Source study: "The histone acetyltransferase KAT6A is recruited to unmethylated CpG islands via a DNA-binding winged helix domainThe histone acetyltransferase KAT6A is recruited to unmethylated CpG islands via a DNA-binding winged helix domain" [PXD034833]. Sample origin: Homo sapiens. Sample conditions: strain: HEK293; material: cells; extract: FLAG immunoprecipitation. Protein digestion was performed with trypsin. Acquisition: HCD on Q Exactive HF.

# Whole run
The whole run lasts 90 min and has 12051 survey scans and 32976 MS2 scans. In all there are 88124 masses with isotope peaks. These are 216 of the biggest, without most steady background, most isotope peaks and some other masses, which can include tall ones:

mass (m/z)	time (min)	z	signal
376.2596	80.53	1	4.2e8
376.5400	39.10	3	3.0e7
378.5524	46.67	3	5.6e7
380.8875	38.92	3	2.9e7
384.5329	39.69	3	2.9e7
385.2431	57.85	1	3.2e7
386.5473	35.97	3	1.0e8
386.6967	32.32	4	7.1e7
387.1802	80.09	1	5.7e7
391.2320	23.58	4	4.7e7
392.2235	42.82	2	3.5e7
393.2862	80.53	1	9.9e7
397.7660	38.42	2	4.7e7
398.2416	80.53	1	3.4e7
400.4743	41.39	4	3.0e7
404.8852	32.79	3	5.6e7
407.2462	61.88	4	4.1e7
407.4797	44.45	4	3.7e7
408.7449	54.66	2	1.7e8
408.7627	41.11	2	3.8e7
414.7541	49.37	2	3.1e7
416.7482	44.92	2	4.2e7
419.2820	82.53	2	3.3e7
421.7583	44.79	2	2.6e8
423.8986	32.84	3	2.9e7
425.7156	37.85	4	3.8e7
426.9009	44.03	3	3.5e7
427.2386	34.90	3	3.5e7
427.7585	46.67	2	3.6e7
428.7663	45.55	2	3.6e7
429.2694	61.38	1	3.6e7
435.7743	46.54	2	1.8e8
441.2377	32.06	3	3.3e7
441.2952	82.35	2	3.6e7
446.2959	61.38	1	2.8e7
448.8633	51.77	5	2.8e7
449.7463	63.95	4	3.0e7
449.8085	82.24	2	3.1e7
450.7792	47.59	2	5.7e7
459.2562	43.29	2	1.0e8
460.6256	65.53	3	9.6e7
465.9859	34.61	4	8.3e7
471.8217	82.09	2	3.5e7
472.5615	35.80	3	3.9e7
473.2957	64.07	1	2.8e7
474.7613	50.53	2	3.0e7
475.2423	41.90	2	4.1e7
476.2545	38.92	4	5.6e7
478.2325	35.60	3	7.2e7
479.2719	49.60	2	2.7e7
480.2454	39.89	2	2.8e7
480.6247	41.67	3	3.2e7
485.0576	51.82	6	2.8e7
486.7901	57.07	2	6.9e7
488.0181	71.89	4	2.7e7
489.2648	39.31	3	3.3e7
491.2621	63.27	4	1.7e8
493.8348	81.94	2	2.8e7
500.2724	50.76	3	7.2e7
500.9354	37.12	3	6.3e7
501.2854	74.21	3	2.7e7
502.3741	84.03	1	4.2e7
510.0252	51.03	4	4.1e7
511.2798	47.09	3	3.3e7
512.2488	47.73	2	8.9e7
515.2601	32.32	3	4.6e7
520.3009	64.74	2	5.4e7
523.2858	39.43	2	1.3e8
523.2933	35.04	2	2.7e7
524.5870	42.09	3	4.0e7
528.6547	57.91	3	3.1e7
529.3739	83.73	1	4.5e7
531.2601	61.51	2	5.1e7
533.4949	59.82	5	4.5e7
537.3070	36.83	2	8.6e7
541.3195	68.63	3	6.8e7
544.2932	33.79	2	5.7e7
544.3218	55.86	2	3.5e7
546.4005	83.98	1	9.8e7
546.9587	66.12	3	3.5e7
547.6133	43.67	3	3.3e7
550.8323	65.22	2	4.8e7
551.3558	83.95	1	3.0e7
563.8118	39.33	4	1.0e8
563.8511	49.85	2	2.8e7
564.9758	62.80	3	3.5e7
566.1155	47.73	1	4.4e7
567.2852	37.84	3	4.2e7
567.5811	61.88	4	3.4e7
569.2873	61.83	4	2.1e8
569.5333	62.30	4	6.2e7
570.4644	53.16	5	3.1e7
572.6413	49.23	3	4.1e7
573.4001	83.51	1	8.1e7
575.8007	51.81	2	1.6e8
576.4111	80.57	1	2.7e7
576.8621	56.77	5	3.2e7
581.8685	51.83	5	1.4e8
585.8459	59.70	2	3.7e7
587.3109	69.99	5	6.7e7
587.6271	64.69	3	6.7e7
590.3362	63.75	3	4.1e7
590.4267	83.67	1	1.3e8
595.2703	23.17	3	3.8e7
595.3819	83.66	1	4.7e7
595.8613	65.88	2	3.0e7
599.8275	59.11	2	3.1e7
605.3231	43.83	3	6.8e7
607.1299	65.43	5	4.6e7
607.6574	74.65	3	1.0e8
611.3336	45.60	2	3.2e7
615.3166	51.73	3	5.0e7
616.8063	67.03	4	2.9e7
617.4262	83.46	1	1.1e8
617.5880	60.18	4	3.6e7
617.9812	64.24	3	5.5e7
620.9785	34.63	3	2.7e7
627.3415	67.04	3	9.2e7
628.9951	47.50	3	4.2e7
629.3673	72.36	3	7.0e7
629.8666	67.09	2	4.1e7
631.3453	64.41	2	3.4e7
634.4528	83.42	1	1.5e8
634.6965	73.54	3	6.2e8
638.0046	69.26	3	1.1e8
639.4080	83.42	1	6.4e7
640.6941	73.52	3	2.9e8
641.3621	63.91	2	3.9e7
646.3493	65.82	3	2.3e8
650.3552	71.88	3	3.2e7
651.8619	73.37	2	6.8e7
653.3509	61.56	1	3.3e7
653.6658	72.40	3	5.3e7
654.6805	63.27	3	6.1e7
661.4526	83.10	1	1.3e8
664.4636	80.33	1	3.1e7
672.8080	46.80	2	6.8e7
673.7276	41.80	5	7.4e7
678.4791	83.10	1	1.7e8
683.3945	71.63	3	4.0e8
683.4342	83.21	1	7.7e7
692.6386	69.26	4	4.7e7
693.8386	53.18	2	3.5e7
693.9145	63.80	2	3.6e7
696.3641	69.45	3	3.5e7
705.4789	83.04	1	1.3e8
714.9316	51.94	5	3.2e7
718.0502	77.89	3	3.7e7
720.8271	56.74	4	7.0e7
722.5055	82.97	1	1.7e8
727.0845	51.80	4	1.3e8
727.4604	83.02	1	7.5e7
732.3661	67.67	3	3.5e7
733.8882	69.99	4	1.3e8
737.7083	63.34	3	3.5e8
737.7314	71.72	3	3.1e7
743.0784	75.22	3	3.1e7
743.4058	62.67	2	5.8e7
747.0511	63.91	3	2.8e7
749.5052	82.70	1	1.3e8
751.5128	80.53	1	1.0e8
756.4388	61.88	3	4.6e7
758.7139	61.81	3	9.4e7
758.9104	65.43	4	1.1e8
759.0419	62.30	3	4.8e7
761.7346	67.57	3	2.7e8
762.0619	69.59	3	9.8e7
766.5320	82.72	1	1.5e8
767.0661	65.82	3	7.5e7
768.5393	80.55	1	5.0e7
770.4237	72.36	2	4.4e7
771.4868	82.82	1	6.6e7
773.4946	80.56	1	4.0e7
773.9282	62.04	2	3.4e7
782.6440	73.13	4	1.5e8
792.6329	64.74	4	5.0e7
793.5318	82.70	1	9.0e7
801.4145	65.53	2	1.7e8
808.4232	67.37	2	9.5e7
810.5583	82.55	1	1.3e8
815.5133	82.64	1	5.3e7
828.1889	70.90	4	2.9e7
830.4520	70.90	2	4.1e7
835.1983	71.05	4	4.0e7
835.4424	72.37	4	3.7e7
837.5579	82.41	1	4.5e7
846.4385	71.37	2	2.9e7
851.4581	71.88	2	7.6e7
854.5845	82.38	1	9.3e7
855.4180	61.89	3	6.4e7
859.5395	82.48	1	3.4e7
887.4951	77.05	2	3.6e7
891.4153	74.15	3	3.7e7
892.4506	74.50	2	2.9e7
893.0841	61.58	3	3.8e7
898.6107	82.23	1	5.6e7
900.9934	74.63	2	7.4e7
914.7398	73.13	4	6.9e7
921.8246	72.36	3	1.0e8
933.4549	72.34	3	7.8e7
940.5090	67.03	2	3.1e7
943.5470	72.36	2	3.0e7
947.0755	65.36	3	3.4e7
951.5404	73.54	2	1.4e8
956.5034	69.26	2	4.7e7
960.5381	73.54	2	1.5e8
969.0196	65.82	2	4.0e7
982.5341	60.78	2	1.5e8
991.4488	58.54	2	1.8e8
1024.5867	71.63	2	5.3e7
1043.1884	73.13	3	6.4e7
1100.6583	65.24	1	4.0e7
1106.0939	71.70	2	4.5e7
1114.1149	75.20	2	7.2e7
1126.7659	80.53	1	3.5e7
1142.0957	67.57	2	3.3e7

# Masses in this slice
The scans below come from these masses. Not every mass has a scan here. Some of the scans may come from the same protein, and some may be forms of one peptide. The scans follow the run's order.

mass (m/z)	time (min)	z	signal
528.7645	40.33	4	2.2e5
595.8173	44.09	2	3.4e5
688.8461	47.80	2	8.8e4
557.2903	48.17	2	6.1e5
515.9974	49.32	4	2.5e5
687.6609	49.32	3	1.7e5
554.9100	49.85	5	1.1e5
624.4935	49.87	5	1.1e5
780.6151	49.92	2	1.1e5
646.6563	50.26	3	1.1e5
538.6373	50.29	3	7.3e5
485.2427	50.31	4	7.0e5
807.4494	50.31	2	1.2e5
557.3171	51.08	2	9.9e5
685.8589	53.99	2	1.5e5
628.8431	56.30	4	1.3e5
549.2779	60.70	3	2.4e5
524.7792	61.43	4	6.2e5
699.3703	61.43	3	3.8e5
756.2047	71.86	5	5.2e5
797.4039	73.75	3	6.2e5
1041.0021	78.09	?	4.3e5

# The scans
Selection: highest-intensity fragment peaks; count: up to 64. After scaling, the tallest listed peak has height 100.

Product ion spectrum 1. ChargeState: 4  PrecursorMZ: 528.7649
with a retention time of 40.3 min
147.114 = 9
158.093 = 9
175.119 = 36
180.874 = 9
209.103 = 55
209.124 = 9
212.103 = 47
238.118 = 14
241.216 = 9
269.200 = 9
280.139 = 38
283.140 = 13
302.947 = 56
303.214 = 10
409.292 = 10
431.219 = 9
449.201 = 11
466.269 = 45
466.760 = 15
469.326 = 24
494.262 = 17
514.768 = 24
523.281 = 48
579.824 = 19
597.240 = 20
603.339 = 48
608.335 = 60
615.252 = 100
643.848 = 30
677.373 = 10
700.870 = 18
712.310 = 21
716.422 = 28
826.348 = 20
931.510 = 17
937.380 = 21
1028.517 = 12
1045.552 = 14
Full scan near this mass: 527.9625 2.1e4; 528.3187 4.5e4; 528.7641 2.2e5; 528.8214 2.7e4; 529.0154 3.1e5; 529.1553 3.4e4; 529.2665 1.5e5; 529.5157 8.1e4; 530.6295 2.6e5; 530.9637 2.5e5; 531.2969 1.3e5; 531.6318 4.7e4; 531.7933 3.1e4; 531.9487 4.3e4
Sequence: AHAYGDPNAGLNSQLHYKR (high)
Fragment assignments:
| m/z | ion |
|---|---|
| 158.093 | y1-NH3 |
| 175.119 | y1 |
| 209.103 | b2 |
| 212.103 | internal-PN |
| 280.139 | b3 |
| 283.140 | internal-PNA |
| 303.214 | y2 |
| 449.201 | b9++ |
| 514.768 | y8-NH3++ |
| 523.281 | y8++ |
| 579.824 | y9++ |
| 597.240 | b6-H2O |
| 603.339 | y4 |
| 608.335 | y10++ |
| 615.252 | b6 |
| 643.848 | y11++ |
| 700.870 | y12++ |
| 712.310 | b7 |
| 716.422 | y5 |
| 826.348 | b8 |
| 931.510 | y7 |
| 937.380 | b10-NH3 |
| 1028.517 | y8-NH3 |
| 1045.552 | y8 |

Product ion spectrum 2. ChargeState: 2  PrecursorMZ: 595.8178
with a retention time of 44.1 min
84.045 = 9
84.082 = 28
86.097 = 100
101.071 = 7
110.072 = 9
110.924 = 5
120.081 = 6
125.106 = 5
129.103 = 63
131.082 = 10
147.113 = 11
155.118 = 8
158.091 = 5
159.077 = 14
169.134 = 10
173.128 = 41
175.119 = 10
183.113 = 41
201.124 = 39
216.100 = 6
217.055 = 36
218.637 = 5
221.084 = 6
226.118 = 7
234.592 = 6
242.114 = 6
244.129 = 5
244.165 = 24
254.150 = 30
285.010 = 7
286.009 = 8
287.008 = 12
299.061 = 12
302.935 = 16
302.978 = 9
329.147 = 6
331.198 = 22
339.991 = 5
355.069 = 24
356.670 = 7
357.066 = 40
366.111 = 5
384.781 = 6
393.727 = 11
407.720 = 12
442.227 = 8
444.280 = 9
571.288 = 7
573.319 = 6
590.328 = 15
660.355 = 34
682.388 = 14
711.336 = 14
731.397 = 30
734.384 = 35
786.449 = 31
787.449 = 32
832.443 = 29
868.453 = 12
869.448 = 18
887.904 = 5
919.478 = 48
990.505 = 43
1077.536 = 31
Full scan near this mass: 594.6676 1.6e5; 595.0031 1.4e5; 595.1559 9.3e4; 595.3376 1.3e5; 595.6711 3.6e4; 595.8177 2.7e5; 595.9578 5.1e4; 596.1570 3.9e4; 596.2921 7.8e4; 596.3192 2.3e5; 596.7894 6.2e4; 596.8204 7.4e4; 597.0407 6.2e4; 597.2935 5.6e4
Sequence: LSASTASELSPK (high)
Fragment assignments:
| m/z | ion |
|---|---|
| 84.045 | imm E-H2O |
| 84.082 | imm K-NH3 |
| 86.097 | imm L/I |
| 129.103 | y1-H2O |
| 131.082 | internal-SA-CO |
| 147.113 | y1 |
| 159.077 | internal-SA |
| 173.128 | a2 |
| 183.113 | b2-H2O |
| 201.124 | b2 |
| 244.165 | y2 |
| 254.150 | b3-H2O |
| 331.198 | y3 |
| 407.720 | y8-H2O++ |
| 442.227 | b5-H2O |
| 444.280 | y4 |
| 573.319 | y5 |
| 660.355 | y6 |
| 731.397 | y7 |
| 832.443 | y8 |
| 919.478 | y9 |
| 990.505 | y10 |
| 1077.536 | y11 |

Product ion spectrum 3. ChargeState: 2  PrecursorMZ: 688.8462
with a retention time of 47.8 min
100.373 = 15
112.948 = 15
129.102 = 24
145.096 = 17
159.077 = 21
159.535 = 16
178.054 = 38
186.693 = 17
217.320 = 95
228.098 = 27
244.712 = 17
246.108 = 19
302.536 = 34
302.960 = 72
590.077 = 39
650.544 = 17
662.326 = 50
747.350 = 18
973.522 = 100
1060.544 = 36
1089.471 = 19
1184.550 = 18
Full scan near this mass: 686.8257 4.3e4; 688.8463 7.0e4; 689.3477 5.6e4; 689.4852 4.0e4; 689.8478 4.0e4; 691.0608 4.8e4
Sequence: SASASPLTPCSVTR (fairly high)
Fragment assignments:
| m/z | ion |
|---|---|
| 159.077 | b2 |
| 228.098 | b3-H2O |
| 246.108 | b3 |
| 662.326 | y6 |
| 973.522 | y9 |
| 1060.544 | y10 |
| 1184.550 | b13-H2O |

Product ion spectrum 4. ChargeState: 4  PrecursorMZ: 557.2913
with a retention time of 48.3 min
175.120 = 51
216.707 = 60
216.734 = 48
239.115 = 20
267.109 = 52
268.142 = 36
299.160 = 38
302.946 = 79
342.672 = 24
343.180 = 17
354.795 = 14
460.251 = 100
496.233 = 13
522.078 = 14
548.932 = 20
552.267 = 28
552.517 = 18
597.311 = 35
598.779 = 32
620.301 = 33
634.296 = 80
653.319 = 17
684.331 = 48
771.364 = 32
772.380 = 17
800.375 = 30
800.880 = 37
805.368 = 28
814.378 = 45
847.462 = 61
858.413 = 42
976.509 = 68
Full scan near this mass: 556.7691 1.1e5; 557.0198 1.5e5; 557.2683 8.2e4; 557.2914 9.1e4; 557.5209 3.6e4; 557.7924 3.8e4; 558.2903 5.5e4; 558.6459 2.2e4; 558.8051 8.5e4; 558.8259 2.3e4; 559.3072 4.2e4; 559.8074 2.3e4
Sequence: unknown

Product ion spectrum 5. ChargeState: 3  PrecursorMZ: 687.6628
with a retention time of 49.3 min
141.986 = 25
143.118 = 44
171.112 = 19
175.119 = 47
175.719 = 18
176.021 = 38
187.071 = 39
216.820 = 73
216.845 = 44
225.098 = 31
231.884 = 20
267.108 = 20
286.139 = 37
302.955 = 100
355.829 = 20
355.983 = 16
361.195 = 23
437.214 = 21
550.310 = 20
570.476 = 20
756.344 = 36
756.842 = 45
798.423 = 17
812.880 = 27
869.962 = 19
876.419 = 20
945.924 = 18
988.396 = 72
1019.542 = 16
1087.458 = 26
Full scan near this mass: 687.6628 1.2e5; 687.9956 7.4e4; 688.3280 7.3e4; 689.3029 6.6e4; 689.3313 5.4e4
Sequence: AVEHIFETEEGSKNEWR (fairly high)
Fragment assignments:
| m/z | ion |
|---|---|
| 143.118 | a2 |
| 171.112 | b2 |
| 175.119 | y1 |
| 361.195 | y2 |
| 437.214 | b4 |
| 756.344 | y12++ |
| 756.842 | y12++ isotope |
| 812.880 | y13++ |
| 876.419 | y7 |
| 945.924 | y15++ |

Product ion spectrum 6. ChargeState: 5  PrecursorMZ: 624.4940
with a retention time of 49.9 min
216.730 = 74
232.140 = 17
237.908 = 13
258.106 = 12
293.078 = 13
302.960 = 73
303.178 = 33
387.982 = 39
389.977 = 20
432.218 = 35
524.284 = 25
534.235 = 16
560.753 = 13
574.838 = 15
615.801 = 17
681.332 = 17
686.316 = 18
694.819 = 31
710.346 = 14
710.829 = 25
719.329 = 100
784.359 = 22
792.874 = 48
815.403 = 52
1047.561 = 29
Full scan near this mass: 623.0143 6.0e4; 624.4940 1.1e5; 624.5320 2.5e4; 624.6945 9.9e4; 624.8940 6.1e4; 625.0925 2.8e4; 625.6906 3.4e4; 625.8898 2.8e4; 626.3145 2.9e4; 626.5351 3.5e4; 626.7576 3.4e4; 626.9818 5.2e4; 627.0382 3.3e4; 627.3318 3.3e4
Sequence: SPLKNDKDGMMYGPPVGTYHDPSAQEAGR (fairly high)
Fragment assignments:
| m/z | ion |
|---|---|
| 232.140 | y2 |
| 303.178 | y3 |
| 432.218 | y4 |
| 694.819 | y13++ |
| 719.329 | b13++ |
| 784.359 | y15-NH3++ |
| 792.874 | y15++ |
| 815.403 | y8 |

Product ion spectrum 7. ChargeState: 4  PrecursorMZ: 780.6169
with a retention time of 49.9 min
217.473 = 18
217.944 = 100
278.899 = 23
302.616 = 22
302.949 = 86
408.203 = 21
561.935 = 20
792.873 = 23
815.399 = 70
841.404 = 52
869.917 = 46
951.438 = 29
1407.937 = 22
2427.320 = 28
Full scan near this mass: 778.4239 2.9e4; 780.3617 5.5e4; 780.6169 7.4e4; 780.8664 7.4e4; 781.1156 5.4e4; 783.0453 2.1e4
Sequence: SPLKNDKDGMMYGPPVGTYHDPSAQEAGR picked at isotope +1 (low)
Fragment assignments:
| m/z | ion |
|---|---|
| 408.203 | y8++ |
| 792.873 | y15++ |
| 815.399 | y8 |
| 841.404 | y16++ |
| 869.917 | y17++ |
| 951.438 | y18++ |

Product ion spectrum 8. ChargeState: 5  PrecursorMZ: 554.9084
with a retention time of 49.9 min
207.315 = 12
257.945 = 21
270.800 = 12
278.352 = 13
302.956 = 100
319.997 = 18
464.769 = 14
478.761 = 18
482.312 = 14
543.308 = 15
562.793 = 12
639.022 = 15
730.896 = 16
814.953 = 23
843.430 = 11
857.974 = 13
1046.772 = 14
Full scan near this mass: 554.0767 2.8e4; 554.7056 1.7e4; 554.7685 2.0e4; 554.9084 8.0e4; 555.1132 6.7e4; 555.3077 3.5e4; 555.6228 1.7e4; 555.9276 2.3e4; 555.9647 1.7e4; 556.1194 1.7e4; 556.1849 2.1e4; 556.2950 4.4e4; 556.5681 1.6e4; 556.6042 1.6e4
Sequence: RKGEVASDLVSPANQELHVEKPLPR picked at isotope +1 (low)
Fragment assignments:
| m/z | ion |
|---|---|
| 478.761 | b9++ |
| 482.312 | y4 |
| 543.308 | y14+++ |
| 843.430 | b8 |
| 857.974 | y15++ |

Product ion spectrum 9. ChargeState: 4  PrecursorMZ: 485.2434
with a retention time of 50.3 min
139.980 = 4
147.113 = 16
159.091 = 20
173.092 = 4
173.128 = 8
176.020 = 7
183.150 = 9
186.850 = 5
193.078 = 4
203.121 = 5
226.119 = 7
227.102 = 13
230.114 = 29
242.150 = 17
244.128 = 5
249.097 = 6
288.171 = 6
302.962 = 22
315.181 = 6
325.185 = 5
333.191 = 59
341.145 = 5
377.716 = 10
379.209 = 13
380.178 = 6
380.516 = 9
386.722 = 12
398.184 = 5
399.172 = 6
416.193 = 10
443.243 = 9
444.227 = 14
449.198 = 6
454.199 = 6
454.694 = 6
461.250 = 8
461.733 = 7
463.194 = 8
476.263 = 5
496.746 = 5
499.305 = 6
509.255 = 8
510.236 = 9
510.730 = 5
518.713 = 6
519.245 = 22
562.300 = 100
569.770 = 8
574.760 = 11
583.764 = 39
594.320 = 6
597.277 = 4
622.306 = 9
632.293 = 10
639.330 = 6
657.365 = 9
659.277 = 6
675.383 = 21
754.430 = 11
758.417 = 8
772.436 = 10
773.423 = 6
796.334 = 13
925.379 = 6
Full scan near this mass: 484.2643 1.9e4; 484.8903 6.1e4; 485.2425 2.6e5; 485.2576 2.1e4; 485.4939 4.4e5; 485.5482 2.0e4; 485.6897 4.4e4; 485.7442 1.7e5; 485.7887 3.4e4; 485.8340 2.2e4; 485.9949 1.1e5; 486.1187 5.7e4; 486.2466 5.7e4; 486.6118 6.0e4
Sequence: IQHGWKDGDEPLTQWK (high)
Fragment assignments:
| m/z | ion |
|---|---|
| 147.113 | y1 |
| 159.091 | imm W |
| 227.102 | internal-EP |
| 230.114 | internal-TQ |
| 242.150 | b2 |
| 244.128 | internal-KD |
| 315.181 | y2-H2O |
| 333.191 | y2 |
| 377.716 | y6-H2O++ |
| 379.209 | b3 |
| 386.722 | y6++ |
| 398.184 | internal-TQW-H2O |
| 416.193 | internal-TQW |
| 443.243 | y3-H2O |
| 444.227 | y3-NH3 |
| 461.250 | y3 |
| 461.733 | b8++ |
| 510.236 | b9-H2O++ |
| 510.730 | b9-NH3++ |
| 519.245 | b9++ |
| 562.300 | y4 |
| 574.760 | b10-H2O++ |
| 583.764 | b10++ |
| 594.320 | a5 |
| 622.306 | b5 |
| 632.293 | b11++ |
| 675.383 | y5 |
| 754.430 | y6-H2O |
| 772.436 | y6 |

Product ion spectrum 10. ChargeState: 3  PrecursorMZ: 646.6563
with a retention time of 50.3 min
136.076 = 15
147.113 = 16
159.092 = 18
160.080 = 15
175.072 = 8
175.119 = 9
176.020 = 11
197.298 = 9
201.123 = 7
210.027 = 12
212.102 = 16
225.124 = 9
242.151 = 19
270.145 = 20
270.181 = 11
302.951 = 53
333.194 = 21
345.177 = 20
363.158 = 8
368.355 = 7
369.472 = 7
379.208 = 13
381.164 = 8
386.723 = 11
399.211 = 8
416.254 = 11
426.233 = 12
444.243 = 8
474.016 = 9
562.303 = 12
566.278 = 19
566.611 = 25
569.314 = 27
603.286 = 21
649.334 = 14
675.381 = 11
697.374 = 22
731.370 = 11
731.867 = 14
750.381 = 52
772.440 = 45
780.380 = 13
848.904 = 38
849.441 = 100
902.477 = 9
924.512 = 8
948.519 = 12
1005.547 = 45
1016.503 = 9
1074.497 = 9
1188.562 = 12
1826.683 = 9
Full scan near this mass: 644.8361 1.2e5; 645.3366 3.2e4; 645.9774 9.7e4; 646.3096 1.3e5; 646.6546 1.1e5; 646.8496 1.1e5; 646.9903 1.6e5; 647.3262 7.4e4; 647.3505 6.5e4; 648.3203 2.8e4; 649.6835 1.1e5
Same neutral mass as scan 9, in a different charge state and at about the same time. The peaks in common include scan 9's b2, b3, y1, y2, y4, y5, y6 and y6++.
Sequence: IQHGWKDGDEPLTQWK (high)
Fragment assignments:
| m/z | ion |
|---|---|
| 147.113 | y1 |
| 159.092 | imm W |
| 225.124 | b2-NH3 |
| 242.151 | b2 |
| 333.194 | y2 |
| 379.208 | b3 |
| 386.723 | y6++ |
| 562.303 | y4 |
| 566.278 | y14+++ |
| 566.611 | y14+++ isotope |
| 675.381 | y5 |
| 772.440 | y6 |
| 780.380 | y13++ |
| 848.904 | y14++ |
| 1016.503 | y8 |
| 1188.562 | y10 |

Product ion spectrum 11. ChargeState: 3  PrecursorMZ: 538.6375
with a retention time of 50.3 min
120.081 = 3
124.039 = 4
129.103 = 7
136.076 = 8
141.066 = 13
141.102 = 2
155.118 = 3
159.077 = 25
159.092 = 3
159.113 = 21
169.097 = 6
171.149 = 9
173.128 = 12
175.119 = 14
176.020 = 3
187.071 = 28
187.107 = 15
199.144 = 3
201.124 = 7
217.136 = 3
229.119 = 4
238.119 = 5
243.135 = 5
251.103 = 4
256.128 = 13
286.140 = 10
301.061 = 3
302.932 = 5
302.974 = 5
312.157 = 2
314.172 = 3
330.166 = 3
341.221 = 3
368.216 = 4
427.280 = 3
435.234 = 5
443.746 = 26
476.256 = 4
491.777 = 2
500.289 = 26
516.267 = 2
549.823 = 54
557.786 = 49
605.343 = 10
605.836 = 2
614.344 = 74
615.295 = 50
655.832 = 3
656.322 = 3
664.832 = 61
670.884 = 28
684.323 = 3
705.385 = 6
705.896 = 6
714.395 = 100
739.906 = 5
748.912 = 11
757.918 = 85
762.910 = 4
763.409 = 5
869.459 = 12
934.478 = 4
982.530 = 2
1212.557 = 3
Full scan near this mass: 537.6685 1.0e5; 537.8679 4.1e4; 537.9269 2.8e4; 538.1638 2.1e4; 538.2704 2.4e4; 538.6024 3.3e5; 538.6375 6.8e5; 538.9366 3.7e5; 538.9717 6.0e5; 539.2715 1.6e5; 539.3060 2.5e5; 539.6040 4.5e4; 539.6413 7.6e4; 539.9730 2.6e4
Sequence: VSSLEVLPNRVASSR (high)
Fragment assignments:
| m/z | ion |
|---|---|
| 141.066 | internal-AS-H2O |
| 159.077 | internal-AS |
| 159.113 | a2 |
| 169.097 | b2-H2O |
| 173.128 | internal-SL-CO |
| 175.119 | y1 |
| 187.107 | b2 |
| 201.124 | internal-SL |
| 229.119 | internal-EV |
| 243.135 | internal-LE |
| 256.128 | b3-H2O |
| 312.157 | internal-SLE-H2O |
| 330.166 | internal-SLE |
| 435.234 | y8-NH3++ |
| 443.746 | y8++ |
| 491.777 | y9-NH3++ |
| 500.289 | y9++ |
| 516.267 | b5 |
| 549.823 | y10++ |
| 605.343 | y11-H2O++ |
| 605.836 | y11-NH3++ |
| 614.344 | y11++ |
| 670.884 | y12++ |
| 714.395 | y13++ |
| 748.912 | y14-H2O++ |
| 757.918 | y14++ |
| 869.459 | y8-NH3 |

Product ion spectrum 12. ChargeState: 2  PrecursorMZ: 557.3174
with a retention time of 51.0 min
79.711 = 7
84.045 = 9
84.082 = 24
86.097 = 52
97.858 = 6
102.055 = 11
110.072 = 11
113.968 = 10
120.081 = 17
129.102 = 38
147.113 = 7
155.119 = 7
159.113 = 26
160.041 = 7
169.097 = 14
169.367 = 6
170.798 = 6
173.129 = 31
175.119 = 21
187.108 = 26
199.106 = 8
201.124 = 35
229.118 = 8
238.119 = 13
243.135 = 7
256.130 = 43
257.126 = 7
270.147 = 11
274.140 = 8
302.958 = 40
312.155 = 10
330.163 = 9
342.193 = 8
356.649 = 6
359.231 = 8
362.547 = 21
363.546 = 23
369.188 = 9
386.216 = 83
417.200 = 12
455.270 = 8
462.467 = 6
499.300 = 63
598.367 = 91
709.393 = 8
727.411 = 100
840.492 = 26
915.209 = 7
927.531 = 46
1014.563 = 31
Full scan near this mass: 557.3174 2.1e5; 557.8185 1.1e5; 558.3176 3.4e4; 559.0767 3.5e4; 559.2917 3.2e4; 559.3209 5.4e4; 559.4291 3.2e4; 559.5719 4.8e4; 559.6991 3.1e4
Sequence: VSSLEVLPNR (high)
Fragment assignments:
| m/z | ion |
|---|---|
| 84.045 | imm E-H2O |
| 86.097 | imm L/I |
| 102.055 | imm E |
| 159.113 | a2 |
| 169.097 | b2-H2O |
| 173.129 | internal-SL-CO |
| 175.119 | y1 |
| 187.108 | b2 |
| 201.124 | internal-SL |
| 229.118 | internal-EV |
| 243.135 | internal-LE |
| 256.130 | b3-H2O |
| 274.140 | b3 |
| 369.188 | y3-NH3 |
| 386.216 | y3 |
| 417.200 | internal-SSLE |
| 455.270 | y8-H2O++ |
| 499.300 | y4 |
| 598.367 | y5 |
| 709.393 | y6-H2O |
| 727.411 | y6 |
| 840.492 | y7 |
| 927.531 | y8 |
| 1014.563 | y9 |

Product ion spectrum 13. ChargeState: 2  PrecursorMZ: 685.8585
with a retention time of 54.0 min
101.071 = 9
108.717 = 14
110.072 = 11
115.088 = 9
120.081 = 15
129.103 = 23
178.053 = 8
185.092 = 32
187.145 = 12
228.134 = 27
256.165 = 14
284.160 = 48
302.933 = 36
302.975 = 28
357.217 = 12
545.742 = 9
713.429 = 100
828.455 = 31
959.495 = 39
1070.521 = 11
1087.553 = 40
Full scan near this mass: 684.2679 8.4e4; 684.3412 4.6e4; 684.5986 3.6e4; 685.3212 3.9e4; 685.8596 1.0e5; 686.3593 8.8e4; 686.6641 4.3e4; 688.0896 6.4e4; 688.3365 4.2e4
Sequence: (ac)-AAVQMDPELAKR (fairly high)
Fragment assignments:
| m/z | ion |
|---|---|
| 101.071 | imm Q |
| 185.092 | b2 |
| 228.134 | internal-VQ |
| 256.165 | a3 |
| 284.160 | b3 |
| 357.217 | y6++ |
| 713.429 | y6 |
| 828.455 | y7 |
| 959.495 | y8 |
| 1070.521 | y9-NH3 |
| 1087.553 | y9 |

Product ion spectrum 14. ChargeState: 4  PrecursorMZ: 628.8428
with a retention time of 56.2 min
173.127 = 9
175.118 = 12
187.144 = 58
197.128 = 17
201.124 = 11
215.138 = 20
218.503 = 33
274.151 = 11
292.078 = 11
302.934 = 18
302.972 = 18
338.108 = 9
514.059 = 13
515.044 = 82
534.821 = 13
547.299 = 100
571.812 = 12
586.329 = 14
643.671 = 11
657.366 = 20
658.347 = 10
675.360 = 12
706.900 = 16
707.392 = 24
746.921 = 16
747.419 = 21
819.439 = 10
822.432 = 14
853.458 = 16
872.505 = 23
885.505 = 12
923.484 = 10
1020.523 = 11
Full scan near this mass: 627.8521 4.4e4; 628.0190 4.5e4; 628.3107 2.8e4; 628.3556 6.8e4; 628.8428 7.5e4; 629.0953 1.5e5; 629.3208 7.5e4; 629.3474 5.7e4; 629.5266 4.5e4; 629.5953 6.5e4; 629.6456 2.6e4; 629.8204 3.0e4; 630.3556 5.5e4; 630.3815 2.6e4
Sequence: TLEGKLKDPEKGPVPTFQPFQR (fairly high)
Fragment assignments:
| m/z | ion |
|---|---|
| 175.118 | y1 |
| 187.144 | a2 |
| 197.128 | b2-H2O |
| 215.138 | b2 |
| 274.151 | y4++ |
| 547.299 | y4 |
| 675.360 | y5 |
| 746.921 | b14++ |
| 747.419 | b14++ isotope |
| 822.432 | y6 |
| 885.505 | b8 |
| 923.484 | y7 |
| 1020.523 | y8 |

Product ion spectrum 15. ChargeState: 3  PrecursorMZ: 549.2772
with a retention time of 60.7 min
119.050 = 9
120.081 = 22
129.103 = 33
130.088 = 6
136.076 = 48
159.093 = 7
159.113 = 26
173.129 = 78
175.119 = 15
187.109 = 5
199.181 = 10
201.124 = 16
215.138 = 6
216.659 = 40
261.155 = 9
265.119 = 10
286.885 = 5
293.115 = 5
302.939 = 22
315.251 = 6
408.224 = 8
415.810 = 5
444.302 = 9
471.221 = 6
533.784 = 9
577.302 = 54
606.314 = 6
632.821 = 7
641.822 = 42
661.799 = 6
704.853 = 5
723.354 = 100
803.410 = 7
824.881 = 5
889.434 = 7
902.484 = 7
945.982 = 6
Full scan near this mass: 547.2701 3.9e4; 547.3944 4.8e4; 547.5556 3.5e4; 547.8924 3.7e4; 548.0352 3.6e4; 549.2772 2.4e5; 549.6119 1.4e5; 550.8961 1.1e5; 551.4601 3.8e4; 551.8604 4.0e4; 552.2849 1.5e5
Sequence: SLYESFVSSSDRLR (fairly high)
Fragment assignments:
| m/z | ion |
|---|---|
| 120.081 | imm F |
| 136.076 | imm Y |
| 159.113 | internal-VS-CO |
| 173.129 | a2 |
| 175.119 | y1 |
| 187.109 | internal-VS |
| 201.124 | b2 |
| 265.119 | internal-YE-CO |
| 293.115 | internal-YE |
| 444.302 | y3 |
| 533.784 | y9++ |
| 577.302 | y10++ |
| 632.821 | y11-H2O++ |
| 641.822 | y11++ |
| 723.354 | y12++ |

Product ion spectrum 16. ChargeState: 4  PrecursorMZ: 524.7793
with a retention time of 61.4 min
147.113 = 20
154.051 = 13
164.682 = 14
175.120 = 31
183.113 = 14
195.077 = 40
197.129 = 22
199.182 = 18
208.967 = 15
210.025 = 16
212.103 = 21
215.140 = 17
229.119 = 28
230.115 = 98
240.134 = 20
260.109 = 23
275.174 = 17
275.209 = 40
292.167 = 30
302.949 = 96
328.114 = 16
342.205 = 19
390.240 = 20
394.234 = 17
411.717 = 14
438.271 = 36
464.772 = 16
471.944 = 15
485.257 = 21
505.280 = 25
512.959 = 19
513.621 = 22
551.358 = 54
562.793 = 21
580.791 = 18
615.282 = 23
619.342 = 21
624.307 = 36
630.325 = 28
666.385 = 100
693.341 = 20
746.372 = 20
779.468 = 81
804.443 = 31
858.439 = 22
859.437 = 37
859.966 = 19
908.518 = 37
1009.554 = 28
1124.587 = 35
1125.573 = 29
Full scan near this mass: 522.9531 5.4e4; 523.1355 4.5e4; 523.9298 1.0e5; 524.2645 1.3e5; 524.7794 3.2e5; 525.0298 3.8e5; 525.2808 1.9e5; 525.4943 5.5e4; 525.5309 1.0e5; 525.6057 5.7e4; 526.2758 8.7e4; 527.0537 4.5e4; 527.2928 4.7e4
Sequence: TQMQKELLDTELDLYKK (high)
Fragment assignments:
| m/z | ion |
|---|---|
| 147.113 | y1 |
| 212.103 | b2-H2O |
| 229.119 | internal-LD |
| 230.115 | b2 |
| 260.109 | internal-QM |
| 275.209 | y2 |
| 292.167 | internal-YK |
| 342.205 | internal-LLD |
| 390.240 | y6++ |
| 438.271 | y3 |
| 505.280 | y8++ |
| 551.358 | y4 |
| 562.793 | y9++ |
| 619.342 | y10++ |
| 666.385 | y5 |
| 779.468 | y6 |
| 804.443 | y13++ |
| 859.437 | b7 |
| 859.966 | y14-NH3++ |
| 908.518 | y7 |
| 1009.554 | y8 |
| 1124.587 | y9 |

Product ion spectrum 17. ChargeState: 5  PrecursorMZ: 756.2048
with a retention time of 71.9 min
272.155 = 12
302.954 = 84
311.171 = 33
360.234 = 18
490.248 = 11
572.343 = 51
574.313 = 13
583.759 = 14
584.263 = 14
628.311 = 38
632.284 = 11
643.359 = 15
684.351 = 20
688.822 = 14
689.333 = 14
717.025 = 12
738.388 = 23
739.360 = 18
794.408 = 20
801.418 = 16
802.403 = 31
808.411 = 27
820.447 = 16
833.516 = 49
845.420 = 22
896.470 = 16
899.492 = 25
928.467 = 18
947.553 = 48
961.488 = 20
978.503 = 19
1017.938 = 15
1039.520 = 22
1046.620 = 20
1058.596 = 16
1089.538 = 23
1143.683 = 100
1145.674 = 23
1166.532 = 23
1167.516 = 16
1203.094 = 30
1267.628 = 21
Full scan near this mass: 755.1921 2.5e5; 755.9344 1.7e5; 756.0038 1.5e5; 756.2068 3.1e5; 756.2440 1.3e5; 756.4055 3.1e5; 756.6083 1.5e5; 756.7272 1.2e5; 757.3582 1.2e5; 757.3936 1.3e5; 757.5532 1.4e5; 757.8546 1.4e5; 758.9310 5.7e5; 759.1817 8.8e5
Sequence: IQHGWKDGDEPLTQWKGTVLDQVPVNPSLYLIK picked at isotope +2 (fairly high)
Fragment assignments:
| m/z | ion |
|---|---|
| 311.171 | internal-PVN |
| 572.343 | y10++ |
| 583.759 | b10++ |
| 584.263 | b10++ isotope |
| 632.284 | b11++ |
| 688.822 | b12++ |
| 739.360 | b13++ |
| 802.403 | b21+++ |
| 833.516 | y7 |
| 947.553 | y8 |
| 1039.520 | b18++ |
| 1046.620 | y9 |
| 1143.683 | y10 |
| 1166.532 | b10 |
| 1203.094 | b21++ |

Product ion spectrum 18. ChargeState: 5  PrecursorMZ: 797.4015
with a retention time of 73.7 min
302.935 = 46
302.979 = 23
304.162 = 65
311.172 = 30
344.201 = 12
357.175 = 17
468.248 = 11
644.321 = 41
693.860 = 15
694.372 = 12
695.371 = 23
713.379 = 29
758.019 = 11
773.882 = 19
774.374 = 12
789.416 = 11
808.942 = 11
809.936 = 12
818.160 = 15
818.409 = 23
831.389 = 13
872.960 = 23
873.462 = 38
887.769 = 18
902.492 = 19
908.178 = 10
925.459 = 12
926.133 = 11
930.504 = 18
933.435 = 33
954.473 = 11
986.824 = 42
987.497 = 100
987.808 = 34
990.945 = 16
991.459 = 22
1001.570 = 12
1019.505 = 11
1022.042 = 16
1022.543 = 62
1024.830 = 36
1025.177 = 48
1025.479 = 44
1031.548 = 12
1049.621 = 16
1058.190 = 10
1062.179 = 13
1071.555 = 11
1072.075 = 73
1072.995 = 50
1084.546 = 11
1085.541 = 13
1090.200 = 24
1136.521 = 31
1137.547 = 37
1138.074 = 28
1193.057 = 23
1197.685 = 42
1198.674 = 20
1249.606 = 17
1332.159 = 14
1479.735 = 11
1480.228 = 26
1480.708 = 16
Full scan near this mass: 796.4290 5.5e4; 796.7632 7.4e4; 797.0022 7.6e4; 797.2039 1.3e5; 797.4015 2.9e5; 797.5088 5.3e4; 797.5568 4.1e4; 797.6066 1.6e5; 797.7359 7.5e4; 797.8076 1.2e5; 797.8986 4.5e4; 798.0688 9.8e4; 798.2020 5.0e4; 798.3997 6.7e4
Sequence: GTVLDQVPVN(deam)PSLYLIKYDGFDC(cam)VYGLELHRDER picked at isotope +1 (low); or GTVLDQVPVNPSLYLIKYDGFDC(cam)VYGLELHRDER picked at isotope +2 (very low)
The extra dalton could be deamidation or an isotope peak.
Fragment assignments for the leading candidate:
| m/z | ion |
|---|---|
| 304.162 | y2 |
| 357.175 | internal-LDQ |
| 468.248 | b5-H2O |
| 644.321 | y10++ |
| 693.860 | y11++ |
| 695.371 | b7-H2O |
| 713.379 | b7 |
| 758.019 | y18+++ |
| 773.882 | y12++ |
| 831.389 | y13++ |
| 887.769 | y21+++ |
| 925.459 | y22+++ |
| 933.435 | y15++ |
| 954.473 | y7 |
| 986.824 | y24+++ |
| 990.945 | y16++ |
| 1025.177 | y25+++ |
| 1058.190 | y26+++ |
| 1136.521 | y18++ |
| 1193.057 | y19++ |
| 1249.606 | y20++ |
| 1479.735 | y24++ |
| 1480.228 | y24++ isotope |

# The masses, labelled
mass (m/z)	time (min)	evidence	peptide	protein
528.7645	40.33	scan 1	AHAYGDPNAGLNSQLHYKR	TCF20
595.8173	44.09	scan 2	LSASTASELSPK	MAP7D1
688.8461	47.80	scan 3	SASASPLTPCSVTR	MAP7D1
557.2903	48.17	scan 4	unknown	-
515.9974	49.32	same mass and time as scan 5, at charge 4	AVEHIFETEEGSKNEWR	SPIN3
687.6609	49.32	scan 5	AVEHIFETEEGSKNEWR	SPIN3
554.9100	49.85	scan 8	RKGEVASDLVSPANQELHVEKPLPR picked at isotope +1 (uncertain)	TCF20, if the peptide is right
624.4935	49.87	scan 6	SPLKNDKDGMMYGPPVGTYHDPSAQEAGR	TCF20
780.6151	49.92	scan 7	SPLKNDKDGMMYGPPVGTYHDPSAQEAGR picked at isotope +1 (uncertain)	TCF20, if the peptide is right
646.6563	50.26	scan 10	IQHGWKDGDEPLTQWK	SPIN3
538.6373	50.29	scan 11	VSSLEVLPNRVASSR	SPIN3
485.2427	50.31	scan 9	IQHGWKDGDEPLTQWK	SPIN3
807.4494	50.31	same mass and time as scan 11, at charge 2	VSSLEVLPNRVASSR	SPIN3
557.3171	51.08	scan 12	VSSLEVLPNR	SPIN3
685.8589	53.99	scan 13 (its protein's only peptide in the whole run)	(ac)-AAVQMDPELAKR	AAR2 (rests on one peptide)
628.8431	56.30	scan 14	TLEGKLKDPEKGPVPTFQPFQR	NELFE
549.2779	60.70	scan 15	SLYESFVSSSDRLR	NELFE
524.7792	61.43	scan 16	TQMQKELLDTELDLYKK	RBM26
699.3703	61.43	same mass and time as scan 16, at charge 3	TQMQKELLDTELDLYKK	RBM26
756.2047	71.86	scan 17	IQHGWKDGDEPLTQWKGTVLDQVPVNPSLYLIK picked at isotope +2	SPIN3
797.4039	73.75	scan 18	GTVLDQVPVN(deam)PSLYLIKYDGFDC(cam)VYGLELHRDER picked at isotope +1 (uncertain)	SPIN3
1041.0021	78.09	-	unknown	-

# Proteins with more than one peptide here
- Scans 1 and 6: 2 peptides of Transcription factor 20 (TCF20, Q9UGU0). These scans cover residues 1069-1087 and 1134-1162 of its 1960 residues. Scans 7 and 8 may belong here too.
- Scans 2 and 3: 2 peptides of MAP7 domain-containing protein 1 (MAP7D1, Q3KQU3). These scans cover residues 364-377 and 451-462 of its 841 residues.
- Scans 5, 9, 10, 11, 12, 17 and 18: 6 peptides of Spindlin-3 (SPIN3, Q5JUX0). These scans cover residues 54-118 and 132-148 of its 258 residues.
- Scans 14 and 15: 2 peptides of Negative elongation factor E (NELFE, P18615). These scans cover residues 91-112 and 131-144 of its 380 residues.